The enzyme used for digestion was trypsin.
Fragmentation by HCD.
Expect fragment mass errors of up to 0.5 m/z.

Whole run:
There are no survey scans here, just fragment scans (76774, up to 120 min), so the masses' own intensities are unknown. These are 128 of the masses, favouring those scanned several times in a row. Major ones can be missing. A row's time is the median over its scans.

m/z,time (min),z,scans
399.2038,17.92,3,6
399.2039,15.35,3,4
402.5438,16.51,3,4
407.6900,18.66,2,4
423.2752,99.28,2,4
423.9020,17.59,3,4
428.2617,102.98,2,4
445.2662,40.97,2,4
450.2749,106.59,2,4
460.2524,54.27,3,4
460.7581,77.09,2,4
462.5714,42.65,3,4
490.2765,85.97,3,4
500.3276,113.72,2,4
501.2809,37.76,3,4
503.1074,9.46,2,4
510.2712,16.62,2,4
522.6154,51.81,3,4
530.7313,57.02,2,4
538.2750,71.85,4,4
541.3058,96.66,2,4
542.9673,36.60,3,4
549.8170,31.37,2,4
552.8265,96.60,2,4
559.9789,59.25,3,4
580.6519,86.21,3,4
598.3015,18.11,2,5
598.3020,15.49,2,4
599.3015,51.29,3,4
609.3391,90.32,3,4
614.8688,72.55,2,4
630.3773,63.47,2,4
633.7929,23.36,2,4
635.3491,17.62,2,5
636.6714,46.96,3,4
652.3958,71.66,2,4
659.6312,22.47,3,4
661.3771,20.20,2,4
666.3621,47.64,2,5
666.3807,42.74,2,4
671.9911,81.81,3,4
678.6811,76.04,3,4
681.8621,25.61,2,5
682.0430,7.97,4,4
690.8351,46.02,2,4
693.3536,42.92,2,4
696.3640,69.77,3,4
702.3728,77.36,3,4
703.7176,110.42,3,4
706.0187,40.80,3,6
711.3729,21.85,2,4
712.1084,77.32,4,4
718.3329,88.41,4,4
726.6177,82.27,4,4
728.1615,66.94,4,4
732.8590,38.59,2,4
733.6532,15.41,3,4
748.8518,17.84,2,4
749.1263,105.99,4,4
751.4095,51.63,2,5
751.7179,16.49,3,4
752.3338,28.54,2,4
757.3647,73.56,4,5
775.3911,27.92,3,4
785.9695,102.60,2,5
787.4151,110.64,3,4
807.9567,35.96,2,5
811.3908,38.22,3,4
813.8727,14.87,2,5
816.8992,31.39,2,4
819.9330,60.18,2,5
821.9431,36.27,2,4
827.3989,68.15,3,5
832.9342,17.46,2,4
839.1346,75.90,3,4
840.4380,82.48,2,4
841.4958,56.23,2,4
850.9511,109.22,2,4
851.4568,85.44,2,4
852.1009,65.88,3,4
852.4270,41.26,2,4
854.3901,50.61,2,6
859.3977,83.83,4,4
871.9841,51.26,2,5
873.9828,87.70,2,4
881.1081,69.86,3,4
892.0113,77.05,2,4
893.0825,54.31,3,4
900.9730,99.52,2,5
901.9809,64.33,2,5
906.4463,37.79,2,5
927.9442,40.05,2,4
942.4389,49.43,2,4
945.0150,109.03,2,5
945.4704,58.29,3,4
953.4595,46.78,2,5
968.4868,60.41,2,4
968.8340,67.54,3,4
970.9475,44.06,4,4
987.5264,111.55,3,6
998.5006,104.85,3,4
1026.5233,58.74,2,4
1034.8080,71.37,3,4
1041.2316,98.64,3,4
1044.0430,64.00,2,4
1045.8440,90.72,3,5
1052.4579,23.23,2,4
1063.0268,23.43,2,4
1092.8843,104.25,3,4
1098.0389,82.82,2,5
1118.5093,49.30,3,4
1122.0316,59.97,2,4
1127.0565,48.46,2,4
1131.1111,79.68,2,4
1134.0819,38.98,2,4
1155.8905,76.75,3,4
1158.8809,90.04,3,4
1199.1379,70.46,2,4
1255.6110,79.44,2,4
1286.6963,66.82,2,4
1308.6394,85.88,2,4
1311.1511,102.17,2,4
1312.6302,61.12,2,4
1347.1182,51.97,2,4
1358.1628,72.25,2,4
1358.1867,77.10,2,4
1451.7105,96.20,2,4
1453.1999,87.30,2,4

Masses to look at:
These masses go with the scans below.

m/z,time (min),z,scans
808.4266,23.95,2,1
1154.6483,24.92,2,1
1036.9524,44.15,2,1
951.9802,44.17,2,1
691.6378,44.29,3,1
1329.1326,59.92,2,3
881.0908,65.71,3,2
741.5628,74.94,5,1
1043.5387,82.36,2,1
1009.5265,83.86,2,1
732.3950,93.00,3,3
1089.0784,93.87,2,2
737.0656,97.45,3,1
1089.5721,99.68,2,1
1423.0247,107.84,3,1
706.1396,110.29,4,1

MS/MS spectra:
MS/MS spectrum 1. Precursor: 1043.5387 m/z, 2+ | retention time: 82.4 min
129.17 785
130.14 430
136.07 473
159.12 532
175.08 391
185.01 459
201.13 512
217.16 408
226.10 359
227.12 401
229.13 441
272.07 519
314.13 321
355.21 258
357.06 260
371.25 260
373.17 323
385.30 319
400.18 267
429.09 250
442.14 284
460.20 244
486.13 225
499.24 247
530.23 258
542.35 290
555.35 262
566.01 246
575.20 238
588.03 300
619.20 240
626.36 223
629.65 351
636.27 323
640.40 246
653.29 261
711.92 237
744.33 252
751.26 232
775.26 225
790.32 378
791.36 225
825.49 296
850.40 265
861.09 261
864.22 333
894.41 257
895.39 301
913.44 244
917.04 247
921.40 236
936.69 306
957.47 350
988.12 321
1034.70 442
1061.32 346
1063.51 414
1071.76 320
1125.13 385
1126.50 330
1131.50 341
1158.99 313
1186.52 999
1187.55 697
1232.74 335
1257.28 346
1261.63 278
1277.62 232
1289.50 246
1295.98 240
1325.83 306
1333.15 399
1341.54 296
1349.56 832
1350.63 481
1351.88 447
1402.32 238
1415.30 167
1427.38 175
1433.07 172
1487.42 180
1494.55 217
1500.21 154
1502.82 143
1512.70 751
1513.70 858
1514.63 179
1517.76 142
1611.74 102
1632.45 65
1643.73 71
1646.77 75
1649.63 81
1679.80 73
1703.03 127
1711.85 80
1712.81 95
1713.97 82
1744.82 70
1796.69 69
Fragment annotation: 136.07 is Y immonium, 175.08 is y1, 217.16 is a2, 227.12 is b2-H2O, 272.07 is y2, 355.21 is b3-H2O, 373.17 is b3, 385.30 is y3, 442.14 is b4-H2O, 460.20 is b4, 555.35 is b5-H2O, 921.40 is y17 2+, 957.47 is y9, 1186.52 is y12, 1187.55 is y12 isotope, 1341.54 is b12-NH3, 1349.56 is y13, 1350.63 is y13 isotope, 1512.70 is y14, 1513.70 is y14 isotope, 1712.81 is y16, 1713.97 is y16 isotope, 1796.69 is b17-NH3
Best match: LMQSIYYGTAETAASILPR selected as M+1
Chance of being right: 0.99

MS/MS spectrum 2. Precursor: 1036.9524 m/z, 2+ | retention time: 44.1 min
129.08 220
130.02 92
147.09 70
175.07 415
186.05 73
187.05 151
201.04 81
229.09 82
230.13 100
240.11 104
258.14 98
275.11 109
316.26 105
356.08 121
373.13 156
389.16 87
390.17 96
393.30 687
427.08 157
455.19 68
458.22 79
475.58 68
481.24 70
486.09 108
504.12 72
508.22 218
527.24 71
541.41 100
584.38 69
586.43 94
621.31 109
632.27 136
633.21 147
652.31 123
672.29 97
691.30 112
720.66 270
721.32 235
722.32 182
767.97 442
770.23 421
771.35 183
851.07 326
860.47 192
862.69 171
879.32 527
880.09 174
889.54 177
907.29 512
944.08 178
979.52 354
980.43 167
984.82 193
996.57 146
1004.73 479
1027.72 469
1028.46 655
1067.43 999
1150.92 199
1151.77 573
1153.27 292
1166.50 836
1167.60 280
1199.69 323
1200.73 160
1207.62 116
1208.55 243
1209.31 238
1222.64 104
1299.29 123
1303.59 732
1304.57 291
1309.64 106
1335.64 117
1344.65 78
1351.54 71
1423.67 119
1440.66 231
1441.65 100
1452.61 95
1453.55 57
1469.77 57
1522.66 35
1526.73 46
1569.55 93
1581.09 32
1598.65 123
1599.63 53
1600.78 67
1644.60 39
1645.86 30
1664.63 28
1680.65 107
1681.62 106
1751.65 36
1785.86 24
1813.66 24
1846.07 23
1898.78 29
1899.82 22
Fragment annotation: 175.07 is y1, 187.05 is b2, 356.08 is b4-NH3, 373.13 is b4, 393.30 is y3, 486.09 is b5-H2O, 504.12 is b5, 508.22 is y4, 621.31 is y5, 633.21 is b6, 652.31 is y11 2+, 721.32 is y12 2+, 722.32 is y6, 770.23 is b7, 771.35 is b7 isotope, 851.07 is y14 2+, 879.32 is y15 2+ or a8, 907.29 is b8, 944.08 is y16 2+, 979.52 is y17 2+, 980.43 is y8, 1027.72 is precursor-H2O 2+, 1067.43 is y9, 1166.50 is y10, 1167.60 is y10 isotope, 1303.59 is y11, 1304.57 is y11 isotope, 1351.54 is b12, 1423.67 is y12-NH3, 1440.66 is y12, 1441.65 is y12 isotope, 1452.61 is b13, 1453.55 is b13 isotope, 1569.55 is y13, 1680.65 is b15, 1681.62 is b15 isotope, 1751.65 is b16, 1898.78 is b17, 1899.82 is b17 isotope
Best match: DAEGMEHHVSEETLDAFR
Chance of being right: 0.99

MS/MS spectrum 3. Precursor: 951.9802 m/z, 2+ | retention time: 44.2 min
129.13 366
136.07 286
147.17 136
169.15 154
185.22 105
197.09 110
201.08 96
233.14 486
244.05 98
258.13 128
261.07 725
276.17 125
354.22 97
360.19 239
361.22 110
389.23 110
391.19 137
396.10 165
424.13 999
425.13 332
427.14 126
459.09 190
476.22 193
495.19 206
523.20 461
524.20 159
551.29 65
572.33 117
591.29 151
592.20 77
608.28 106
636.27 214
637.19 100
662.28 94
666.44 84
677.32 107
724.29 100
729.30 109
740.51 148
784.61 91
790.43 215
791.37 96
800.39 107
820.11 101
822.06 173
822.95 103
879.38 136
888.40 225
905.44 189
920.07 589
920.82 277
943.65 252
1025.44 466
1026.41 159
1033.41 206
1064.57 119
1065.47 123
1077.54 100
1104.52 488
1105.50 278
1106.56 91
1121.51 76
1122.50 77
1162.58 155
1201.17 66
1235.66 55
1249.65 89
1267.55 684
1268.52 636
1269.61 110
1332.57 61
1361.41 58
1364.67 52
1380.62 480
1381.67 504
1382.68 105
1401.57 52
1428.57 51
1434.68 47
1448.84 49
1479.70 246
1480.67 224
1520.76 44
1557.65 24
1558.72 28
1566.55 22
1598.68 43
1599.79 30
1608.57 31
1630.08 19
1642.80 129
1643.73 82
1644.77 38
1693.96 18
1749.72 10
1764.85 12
Fragment annotation: 129.13 is y1-H2O, 136.07 is Y immonium, 147.17 is y1, 233.14 is a2, 244.05 is b2-NH3, 258.13 is y2-H2O, 261.07 is b2, 276.17 is y2, 389.23 is y3, 396.10 is a3, 424.13 is b3, 425.13 is b3 isotope, 459.09 is y4-NH3, 476.22 is y4, 495.19 is a4, 523.20 is b4, 524.20 is b4 isotope, 591.29 is y5, 592.20 is y5 isotope, 608.28 is a5, 636.27 is b5, 637.19 is b5 isotope, 662.28 is y6, 740.51 is y13 2+, 790.43 is y7, 791.37 is y7 isotope, 822.06 is y14 2+, 888.40 is y8-NH3, 905.44 is y8, 1033.41 is y9, 1104.52 is y10, 1105.50 is y10 isotope, 1267.55 is y11, 1268.52 is y11 isotope, 1380.62 is y12, 1381.67 is y12 isotope, 1479.70 is y13, 1480.67 is y13 isotope, 1642.80 is y14, 1643.73 is y14 isotope
Best match: M(ox)LYVIYAQDKADSLEK
Chance of being right: 0.99

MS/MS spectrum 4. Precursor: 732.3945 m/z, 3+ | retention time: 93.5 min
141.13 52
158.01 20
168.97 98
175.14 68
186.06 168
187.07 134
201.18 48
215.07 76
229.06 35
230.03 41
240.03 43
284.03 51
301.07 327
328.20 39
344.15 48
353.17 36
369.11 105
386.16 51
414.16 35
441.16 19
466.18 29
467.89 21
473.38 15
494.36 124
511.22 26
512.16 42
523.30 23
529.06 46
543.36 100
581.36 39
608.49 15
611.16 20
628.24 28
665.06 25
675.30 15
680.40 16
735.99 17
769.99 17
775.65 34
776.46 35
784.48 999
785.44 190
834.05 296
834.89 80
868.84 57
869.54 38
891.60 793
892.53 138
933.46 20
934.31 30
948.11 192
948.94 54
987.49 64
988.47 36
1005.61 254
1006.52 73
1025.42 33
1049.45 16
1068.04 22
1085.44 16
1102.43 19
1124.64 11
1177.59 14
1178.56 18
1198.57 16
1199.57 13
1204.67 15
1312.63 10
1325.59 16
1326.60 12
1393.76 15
Fragment annotation: 168.97 is b2-NH3, 175.14 is y1, 186.06 is b2, 284.03 is b3-NH3, 301.07 is b3, 414.16 is b4, 494.36 is y8 2+, 511.22 is b5-H2O, 512.16 is b5-NH3, 529.06 is b5, 543.36 is y4, 628.24 is b6, 784.48 is y14 2+, 834.05 is y15 2+, 891.60 is y16 2+, 948.11 is y17 2+, 987.49 is y8, 988.47 is y8 isotope, 1005.61 is y18 2+
Best match: ANDIDVPAALIDSEIDVLRR
Chance of being right: 0.99

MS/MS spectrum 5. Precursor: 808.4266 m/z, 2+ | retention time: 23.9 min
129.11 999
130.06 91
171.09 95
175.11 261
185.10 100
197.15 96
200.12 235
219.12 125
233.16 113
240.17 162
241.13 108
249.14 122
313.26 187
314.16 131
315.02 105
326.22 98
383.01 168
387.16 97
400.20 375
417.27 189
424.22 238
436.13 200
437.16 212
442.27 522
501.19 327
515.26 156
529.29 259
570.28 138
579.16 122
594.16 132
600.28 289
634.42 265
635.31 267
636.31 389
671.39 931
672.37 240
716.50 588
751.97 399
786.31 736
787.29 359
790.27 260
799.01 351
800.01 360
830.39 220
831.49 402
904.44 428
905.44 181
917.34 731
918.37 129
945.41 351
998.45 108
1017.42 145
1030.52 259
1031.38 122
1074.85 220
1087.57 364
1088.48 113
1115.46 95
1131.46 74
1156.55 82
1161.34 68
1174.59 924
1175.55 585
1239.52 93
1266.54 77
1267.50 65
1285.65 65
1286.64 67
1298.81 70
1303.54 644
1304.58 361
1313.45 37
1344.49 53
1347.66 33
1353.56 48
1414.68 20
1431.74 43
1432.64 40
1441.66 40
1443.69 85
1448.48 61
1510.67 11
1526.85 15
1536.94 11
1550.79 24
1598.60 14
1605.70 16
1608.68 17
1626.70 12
Fragment annotation: 175.11 is y1, 185.10 is b2, 313.26 is b3, 400.20 is y3, 424.22 is b4-H2O, 442.27 is b4, 501.19 is y4, 529.29 is b5, 600.28 is y5, 671.39 is y6, 672.37 is y6 isotope, 716.50 is y13 2+, 751.97 is y14 2+, 786.31 is y7, 787.29 is y7 isotope, 799.01 is precursor-H2O 2+, 830.39 is b8, 917.34 is y8, 918.37 is y8 isotope, 945.41 is b9, 998.45 is b10-H2O, 1030.52 is y9, 1031.38 is y9 isotope, 1087.57 is y10, 1088.48 is y10 isotope, 1115.46 is b11, 1156.55 is y11-H2O, 1174.59 is y11, 1175.55 is y11 isotope, 1286.64 is y12-NH3, 1303.54 is y12, 1304.58 is y12 isotope, 1414.68 is y13-NH3, 1431.74 is y13, 1432.64 is y13 isotope, 1441.66 is b14
Best match: IAKESGLMN(deam)AVTPQR
Chance of being right: 0.99

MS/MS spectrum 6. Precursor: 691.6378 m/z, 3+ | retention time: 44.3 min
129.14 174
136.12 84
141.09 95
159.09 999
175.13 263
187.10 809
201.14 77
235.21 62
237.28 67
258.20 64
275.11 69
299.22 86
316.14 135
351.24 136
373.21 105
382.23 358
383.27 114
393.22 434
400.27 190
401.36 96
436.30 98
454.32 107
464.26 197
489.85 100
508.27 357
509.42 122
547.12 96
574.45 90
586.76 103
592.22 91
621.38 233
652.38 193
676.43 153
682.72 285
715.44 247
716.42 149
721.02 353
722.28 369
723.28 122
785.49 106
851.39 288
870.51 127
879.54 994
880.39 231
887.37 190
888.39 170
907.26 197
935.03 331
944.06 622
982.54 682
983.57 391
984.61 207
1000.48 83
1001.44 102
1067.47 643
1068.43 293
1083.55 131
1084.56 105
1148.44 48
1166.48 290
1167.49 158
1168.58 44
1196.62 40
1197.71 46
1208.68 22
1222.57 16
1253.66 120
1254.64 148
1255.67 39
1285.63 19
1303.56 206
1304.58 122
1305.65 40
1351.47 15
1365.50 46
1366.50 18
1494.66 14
The same neutral mass as scan 2, in a different charge state and at about the same time. Recurring here: scan 2's y5, y6, y9, y10, y11, y11 2+, y12 2+ and y16 2+.
Fragment annotation: 159.09 is a2, 175.13 is y1, 187.10 is b2, 316.14 is b3, 373.21 is b4, 393.22 is y3, 454.32 is b8 2+, 508.27 is y4, 509.42 is y4 isotope, 547.12 is b10 2+, 586.76 is y15 3+, 621.38 is y5, 652.38 is y11 2+, 676.43 is b12 2+, 721.02 is y12 2+, 722.28 is y6, 723.28 is y6 isotope, 785.49 is y13 2+, 851.39 is y7, 870.51 is y15-H2O 2+, 879.54 is y15 2+, 907.26 is b8, 935.03 is y16-H2O 2+, 944.06 is y16 2+, 1067.47 is y9, 1068.43 is y9 isotope, 1148.44 is y10-H2O, 1166.48 is y10, 1167.49 is y10 isotope, 1222.57 is b11, 1285.63 is y11-H2O, 1303.56 is y11, 1304.58 is y11 isotope, 1351.47 is b12
Best match: DAEGMEHHVSEETLDAFR
Chance of being right: 0.99

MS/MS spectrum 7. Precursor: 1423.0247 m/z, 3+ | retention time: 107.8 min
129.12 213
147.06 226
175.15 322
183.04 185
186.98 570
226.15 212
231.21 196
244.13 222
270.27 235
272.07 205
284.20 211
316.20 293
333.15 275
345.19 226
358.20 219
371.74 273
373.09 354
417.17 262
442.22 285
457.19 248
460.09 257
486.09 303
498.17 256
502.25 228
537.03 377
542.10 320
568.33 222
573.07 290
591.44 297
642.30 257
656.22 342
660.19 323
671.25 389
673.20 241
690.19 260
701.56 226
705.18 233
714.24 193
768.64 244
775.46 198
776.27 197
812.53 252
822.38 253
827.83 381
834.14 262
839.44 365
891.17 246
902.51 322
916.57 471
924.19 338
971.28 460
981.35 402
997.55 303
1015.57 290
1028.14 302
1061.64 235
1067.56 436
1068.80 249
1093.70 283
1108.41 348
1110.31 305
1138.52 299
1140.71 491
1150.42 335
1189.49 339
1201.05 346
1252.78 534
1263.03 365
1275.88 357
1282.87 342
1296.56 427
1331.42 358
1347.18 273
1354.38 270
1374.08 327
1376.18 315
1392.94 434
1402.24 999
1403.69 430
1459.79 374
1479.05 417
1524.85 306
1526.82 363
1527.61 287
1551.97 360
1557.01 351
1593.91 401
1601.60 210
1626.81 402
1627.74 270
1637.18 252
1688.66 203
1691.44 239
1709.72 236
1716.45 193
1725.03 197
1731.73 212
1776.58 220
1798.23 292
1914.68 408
Fragment annotation: none
Best match: no peptide assigned

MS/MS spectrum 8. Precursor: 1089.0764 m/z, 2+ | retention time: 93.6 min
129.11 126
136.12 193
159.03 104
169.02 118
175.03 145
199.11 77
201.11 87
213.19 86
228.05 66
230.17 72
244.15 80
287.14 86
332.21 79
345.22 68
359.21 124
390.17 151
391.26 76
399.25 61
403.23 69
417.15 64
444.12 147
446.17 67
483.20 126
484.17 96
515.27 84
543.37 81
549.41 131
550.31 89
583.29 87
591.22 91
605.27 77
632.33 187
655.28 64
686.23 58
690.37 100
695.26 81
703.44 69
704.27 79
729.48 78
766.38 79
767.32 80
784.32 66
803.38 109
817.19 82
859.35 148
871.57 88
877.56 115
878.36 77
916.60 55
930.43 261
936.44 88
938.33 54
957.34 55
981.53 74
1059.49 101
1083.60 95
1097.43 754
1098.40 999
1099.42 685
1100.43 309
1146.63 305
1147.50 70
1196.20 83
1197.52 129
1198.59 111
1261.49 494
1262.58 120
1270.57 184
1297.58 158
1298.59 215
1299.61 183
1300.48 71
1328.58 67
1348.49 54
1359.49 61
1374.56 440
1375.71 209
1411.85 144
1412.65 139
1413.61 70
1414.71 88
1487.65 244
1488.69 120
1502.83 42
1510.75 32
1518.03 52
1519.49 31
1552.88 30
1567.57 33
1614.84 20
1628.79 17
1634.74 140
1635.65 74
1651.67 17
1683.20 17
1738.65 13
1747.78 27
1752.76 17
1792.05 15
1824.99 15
Fragment annotation: 175.03 is y1, 199.11 is b2, 287.14 is y2-NH3, 345.22 is a4, 399.25 is y3-H2O, 417.15 is y3, 515.27 is a6, 543.37 is b6, 632.33 is y6, 690.37 is b7, 803.38 is b8, 859.35 is y8, 916.60 is b9, 930.43 is y9, 1059.49 is y10, 1146.63 is y11, 1147.50 is y11 isotope, 1261.49 is y12, 1262.58 is y12 isotope, 1374.56 is y13, 1375.71 is y13 isotope, 1414.71 is b14-H2O, 1487.65 is y14, 1488.69 is y14 isotope, 1614.84 is b16-H2O, 1634.74 is y15, 1635.65 is y15 isotope, 1747.78 is y16
Best match: VVSSGLFLIDSEANISGALER
Chance of being right: 0.99

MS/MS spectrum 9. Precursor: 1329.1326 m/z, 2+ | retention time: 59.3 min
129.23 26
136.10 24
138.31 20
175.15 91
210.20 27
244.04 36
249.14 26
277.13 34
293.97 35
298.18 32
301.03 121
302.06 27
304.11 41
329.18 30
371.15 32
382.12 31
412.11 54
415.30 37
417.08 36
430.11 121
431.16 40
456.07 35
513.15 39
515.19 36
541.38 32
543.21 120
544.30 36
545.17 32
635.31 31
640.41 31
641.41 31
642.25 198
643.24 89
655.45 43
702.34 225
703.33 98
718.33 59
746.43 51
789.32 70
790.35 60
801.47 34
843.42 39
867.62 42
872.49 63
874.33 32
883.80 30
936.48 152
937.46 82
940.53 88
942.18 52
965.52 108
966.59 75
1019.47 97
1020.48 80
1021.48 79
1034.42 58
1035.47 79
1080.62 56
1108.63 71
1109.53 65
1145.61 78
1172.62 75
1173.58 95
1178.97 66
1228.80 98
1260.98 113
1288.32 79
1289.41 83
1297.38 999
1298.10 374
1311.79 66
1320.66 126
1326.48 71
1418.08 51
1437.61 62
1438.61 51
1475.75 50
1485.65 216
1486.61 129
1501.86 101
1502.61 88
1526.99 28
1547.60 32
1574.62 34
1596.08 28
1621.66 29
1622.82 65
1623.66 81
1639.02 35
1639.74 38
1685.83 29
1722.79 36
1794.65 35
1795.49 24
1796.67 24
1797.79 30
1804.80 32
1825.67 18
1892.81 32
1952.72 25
Fragment annotation: 136.10 is Y immonium, 175.15 is y1, 301.03 is b2, 304.11 is y2, 412.11 is b3-H2O, 417.08 is y3, 430.11 is b3, 431.16 is b3 isotope, 515.19 is a4, 543.21 is b4, 544.30 is b4 isotope, 642.25 is b5, 643.24 is b5 isotope, 702.34 is y6, 703.33 is y6 isotope, 789.32 is b6, 801.47 is y7, 936.48 is b7, 937.46 is b7 isotope, 1035.47 is b8, 1145.61 is y10, 1172.62 is b9, 1260.98 is y21 2+, 1485.65 is y13, 1486.61 is y13 isotope, 1622.82 is y14, 1623.66 is y14 isotope
Best match: HYEIVFM(ox)VHPDQSEQVPGMIER
Chance of being right: 0.99

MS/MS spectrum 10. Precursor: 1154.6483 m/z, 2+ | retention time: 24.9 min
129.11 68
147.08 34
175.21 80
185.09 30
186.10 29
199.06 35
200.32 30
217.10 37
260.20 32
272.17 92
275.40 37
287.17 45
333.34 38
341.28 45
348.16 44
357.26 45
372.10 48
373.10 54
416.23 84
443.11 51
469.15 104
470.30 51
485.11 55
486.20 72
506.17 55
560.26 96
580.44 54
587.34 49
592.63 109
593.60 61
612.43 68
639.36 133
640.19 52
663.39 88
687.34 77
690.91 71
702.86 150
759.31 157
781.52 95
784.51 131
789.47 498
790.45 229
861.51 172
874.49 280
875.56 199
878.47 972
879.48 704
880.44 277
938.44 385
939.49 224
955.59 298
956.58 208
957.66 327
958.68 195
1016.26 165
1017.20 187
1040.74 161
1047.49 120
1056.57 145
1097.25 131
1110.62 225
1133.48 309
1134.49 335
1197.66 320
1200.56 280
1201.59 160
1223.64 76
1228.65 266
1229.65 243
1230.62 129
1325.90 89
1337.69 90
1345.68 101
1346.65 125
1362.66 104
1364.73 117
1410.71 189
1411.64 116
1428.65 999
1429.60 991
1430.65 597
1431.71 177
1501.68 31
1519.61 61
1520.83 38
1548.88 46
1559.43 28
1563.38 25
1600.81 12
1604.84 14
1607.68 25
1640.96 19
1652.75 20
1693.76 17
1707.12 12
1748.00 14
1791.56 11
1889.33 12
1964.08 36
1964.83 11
Fragment annotation: none
Best match: no reliable match

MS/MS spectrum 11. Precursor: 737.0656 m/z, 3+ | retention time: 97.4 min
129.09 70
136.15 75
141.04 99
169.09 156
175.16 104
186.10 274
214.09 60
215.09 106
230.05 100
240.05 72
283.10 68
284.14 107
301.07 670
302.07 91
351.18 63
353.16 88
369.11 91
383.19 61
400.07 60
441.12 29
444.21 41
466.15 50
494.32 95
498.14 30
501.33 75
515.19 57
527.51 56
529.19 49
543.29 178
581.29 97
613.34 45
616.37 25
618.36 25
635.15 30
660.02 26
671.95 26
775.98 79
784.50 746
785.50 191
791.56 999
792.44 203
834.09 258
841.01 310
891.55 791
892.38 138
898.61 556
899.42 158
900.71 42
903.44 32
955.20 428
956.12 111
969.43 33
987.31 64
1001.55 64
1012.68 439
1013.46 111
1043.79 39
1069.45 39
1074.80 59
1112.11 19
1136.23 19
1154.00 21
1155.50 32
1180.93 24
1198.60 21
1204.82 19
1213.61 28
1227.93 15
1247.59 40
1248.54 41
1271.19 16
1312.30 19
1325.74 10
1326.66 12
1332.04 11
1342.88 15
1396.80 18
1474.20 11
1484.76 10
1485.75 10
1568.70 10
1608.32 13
Fragment annotation: none
Best match: no reliable match

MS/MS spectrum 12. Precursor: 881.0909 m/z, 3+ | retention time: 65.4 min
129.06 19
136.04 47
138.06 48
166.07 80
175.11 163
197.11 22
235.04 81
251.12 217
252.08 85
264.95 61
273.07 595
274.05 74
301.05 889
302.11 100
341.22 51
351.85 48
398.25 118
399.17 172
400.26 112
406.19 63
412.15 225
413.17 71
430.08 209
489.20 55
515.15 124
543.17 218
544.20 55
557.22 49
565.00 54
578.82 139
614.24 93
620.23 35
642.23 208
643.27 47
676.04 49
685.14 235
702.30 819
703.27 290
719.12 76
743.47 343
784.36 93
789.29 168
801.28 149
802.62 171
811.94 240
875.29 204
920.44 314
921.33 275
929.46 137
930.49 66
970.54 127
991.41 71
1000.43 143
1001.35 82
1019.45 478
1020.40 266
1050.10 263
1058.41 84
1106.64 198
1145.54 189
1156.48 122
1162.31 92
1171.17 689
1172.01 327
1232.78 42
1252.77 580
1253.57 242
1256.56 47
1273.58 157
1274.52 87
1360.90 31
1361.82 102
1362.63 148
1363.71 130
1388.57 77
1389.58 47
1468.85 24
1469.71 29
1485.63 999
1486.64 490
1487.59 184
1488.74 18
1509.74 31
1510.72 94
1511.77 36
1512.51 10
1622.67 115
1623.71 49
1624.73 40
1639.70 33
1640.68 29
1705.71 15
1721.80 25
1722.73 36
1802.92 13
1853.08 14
Relative to scan 9, this peptide measures about 16.00 Da lighter. The peaks in common include that scan's b5, b6, y1, y6, y7, y10, y13 and y14. Moved by the same mass, divided by the ion's charge: that scan's b7 to 920.44, b8 to 1019.45, b9 to 1156.48, y21 2+ to 1252.77.
Fragment annotation: 136.04 is Y immonium, 175.11 is y1, 273.07 is a2, 301.05 is b2, 351.85 is y6 2+, 399.17 is y3-H2O, 412.15 is b3-H2O, 413.17 is b3-H2O isotope, 430.08 is b3, 515.15 is a4, 543.17 is b4, 544.20 is b4 isotope, 578.82 is b9 2+, 614.24 is a5 or b15 3+, 642.23 is b5, 643.27 is b5 isotope, 685.14 is b11 2+ or y6-NH3, 702.30 is y6, 703.27 is y6 isotope, 743.47 is y13 2+, 784.36 is y7-NH3, 789.29 is b6, 801.28 is y7, 811.94 is y14 2+, 875.29 is precursor-H2O 3+, 920.44 is b7, 929.46 is y8, 930.49 is y8 isotope, 970.54 is b16 2+, 1000.43 is y17 2+, 1019.45 is b8, 1020.40 is b8 isotope, 1050.10 is y18 2+, 1058.41 is y9, 1106.64 is y19 2+, 1145.54 is y10, 1156.48 is b9, 1171.17 is y20 2+, 1252.77 is y21 2+, 1256.56 is y11-NH3, 1273.58 is y11, 1274.52 is y11 isotope, 1388.57 is y12, 1389.58 is y12 isotope, 1485.63 is y13, 1486.64 is y13 isotope, 1622.67 is y14, 1623.71 is y14 isotope, 1721.80 is y15
Best match: HYEIVFMVHPDQSEQVPGMIER
Chance of being right: 0.99

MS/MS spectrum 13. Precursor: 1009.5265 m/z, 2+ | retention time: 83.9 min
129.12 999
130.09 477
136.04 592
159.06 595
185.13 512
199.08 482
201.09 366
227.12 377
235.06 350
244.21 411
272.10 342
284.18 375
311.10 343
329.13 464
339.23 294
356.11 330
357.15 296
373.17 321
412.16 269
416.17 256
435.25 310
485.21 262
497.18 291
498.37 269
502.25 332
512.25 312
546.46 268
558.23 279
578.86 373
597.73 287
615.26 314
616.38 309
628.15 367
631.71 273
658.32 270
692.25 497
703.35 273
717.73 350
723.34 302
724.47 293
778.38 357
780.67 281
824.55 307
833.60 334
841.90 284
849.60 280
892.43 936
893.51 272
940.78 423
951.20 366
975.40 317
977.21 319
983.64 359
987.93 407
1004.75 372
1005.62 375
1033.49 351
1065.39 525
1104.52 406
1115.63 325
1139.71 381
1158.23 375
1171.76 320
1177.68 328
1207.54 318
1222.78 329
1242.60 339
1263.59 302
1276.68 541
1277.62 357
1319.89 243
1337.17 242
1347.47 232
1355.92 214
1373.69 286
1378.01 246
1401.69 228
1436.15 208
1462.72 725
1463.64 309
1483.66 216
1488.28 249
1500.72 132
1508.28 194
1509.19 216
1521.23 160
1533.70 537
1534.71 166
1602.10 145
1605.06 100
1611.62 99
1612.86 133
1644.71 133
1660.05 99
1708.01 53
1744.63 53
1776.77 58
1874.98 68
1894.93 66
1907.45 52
Fragment annotation: 129.12 is a2 or y1-H2O, 244.21 is b3, 339.23 is b4-H2O, 435.25 is y5, 485.21 is b5, 692.25 is y8, 892.43 is y10, 893.51 is y10 isotope, 1005.62 is y11, 1104.52 is y12, 1276.68 is y14, 1277.62 is y14 isotope, 1347.47 is y15, 1462.72 is y16, 1463.64 is y16 isotope, 1533.70 is y17, 1534.71 is y17 isotope, 1644.71 is y18-NH3
Best match: GVSLQAN(deam)AGDVISIIGSSGSGK
Chance of being right: 0.90

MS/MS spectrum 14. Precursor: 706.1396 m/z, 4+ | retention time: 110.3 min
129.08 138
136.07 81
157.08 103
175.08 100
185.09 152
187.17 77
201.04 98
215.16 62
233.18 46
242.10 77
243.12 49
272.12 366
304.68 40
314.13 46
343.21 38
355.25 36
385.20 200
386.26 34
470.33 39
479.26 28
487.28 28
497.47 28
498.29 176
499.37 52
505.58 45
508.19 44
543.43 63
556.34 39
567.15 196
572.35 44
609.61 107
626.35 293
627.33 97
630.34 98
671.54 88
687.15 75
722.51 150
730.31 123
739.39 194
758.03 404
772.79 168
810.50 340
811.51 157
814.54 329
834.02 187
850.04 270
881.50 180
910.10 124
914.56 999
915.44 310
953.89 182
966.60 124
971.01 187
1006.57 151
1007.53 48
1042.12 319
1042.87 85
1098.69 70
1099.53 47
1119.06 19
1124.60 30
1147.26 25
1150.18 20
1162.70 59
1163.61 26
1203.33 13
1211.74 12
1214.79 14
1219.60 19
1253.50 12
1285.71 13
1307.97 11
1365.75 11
Fragment annotation: none
Best match: no peptide assigned

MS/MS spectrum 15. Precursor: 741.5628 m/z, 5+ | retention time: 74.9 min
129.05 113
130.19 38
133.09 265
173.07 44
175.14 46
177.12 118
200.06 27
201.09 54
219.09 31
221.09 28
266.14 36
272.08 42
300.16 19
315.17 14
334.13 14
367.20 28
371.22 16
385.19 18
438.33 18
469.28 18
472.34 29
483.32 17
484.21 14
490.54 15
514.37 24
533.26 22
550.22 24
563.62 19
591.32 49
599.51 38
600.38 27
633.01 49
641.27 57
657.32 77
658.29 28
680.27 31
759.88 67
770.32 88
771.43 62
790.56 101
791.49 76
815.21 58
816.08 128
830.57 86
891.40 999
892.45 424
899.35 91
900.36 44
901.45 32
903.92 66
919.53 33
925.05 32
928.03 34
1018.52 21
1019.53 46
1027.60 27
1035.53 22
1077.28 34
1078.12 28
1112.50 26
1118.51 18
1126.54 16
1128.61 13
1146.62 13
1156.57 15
Fragment annotation: 129.05 is b2, 175.14 is y1, 266.14 is b3, 272.08 is y2, 472.34 is y4, 514.37 is y9 2+, 657.32 is y6, 658.29 is y6 isotope, 770.32 is y7, 830.57 is y15 2+, 899.35 is y8, 900.36 is y8 isotope, 903.92 is b17 2+, 1027.60 is y9, 1112.50 is b10
Best match: AGHTAQVNWFHAAENGDVHAFADEVKELGQSLPR selected as M+2
Chance of being right: 0.50
Next best: AGHTAQVNWFHAAEN(deam)GDVHAFADEVKELGQSLPR selected as M+1, 0.45
Deamidation and a 13C precursor both add about 1 Da.

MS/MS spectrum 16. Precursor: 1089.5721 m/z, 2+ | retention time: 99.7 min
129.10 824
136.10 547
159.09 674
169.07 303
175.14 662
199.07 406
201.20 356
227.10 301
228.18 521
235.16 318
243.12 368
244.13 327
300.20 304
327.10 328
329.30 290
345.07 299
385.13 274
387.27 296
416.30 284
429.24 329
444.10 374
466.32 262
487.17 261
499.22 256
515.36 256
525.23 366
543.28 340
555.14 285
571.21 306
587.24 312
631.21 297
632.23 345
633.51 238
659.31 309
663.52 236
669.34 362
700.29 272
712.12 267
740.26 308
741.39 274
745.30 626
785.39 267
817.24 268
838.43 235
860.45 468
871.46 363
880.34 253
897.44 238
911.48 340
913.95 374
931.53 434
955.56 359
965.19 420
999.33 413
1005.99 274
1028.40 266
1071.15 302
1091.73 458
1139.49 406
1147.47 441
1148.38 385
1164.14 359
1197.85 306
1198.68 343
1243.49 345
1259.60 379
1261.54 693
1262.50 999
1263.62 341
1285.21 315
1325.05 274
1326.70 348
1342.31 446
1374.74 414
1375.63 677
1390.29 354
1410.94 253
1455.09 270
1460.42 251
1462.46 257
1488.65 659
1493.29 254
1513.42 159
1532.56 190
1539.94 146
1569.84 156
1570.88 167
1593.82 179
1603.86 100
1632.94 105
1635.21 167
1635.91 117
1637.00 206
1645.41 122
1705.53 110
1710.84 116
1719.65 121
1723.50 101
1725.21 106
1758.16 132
Against scan 8, the neutral mass is about 0.99 Da heavier. Recurring here: that scan's b2, b6, y1 and y6.
Fragment annotation: 175.14 is y1, 199.07 is b2, 345.07 is a4, 525.23 is b6-H2O, 543.28 is b6, 632.23 is y6, 745.30 is y7, 785.39 is b8-H2O, 860.45 is y8, 931.53 is y9, 1147.47 is y11, 1148.38 is y11 isotope, 1262.50 is y12, 1263.62 is y12 isotope, 1375.63 is y13, 1488.65 is y14
Best match: VVSSGLFLIDSEAN(deam)ISGALER
Chance of being right: 0.98

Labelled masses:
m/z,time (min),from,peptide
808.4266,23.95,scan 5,IAKESGLMN(deam)AVTPQR
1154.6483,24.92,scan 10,unknown
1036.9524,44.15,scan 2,DAEGMEHHVSEETLDAFR
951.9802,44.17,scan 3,M(ox)LYVIYAQDKADSLEK
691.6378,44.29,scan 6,DAEGMEHHVSEETLDAFR
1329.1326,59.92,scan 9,HYEIVFM(ox)VHPDQSEQVPGMIER
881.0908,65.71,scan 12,HYEIVFMVHPDQSEQVPGMIER
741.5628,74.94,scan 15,AGHTAQVNWFHAAENGDVHAFADEVKELGQSLPR selected as M+2 (uncertain)
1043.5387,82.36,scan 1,LMQSIYYGTAETAASILPR selected as M+1
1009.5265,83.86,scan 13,GVSLQAN(deam)AGDVISIIGSSGSGK
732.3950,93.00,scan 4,ANDIDVPAALIDSEIDVLRR
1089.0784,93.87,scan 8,VVSSGLFLIDSEANISGALER
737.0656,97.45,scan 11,unknown
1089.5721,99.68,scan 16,VVSSGLFLIDSEAN(deam)ISGALER
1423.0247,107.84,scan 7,unknown
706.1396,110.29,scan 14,unknown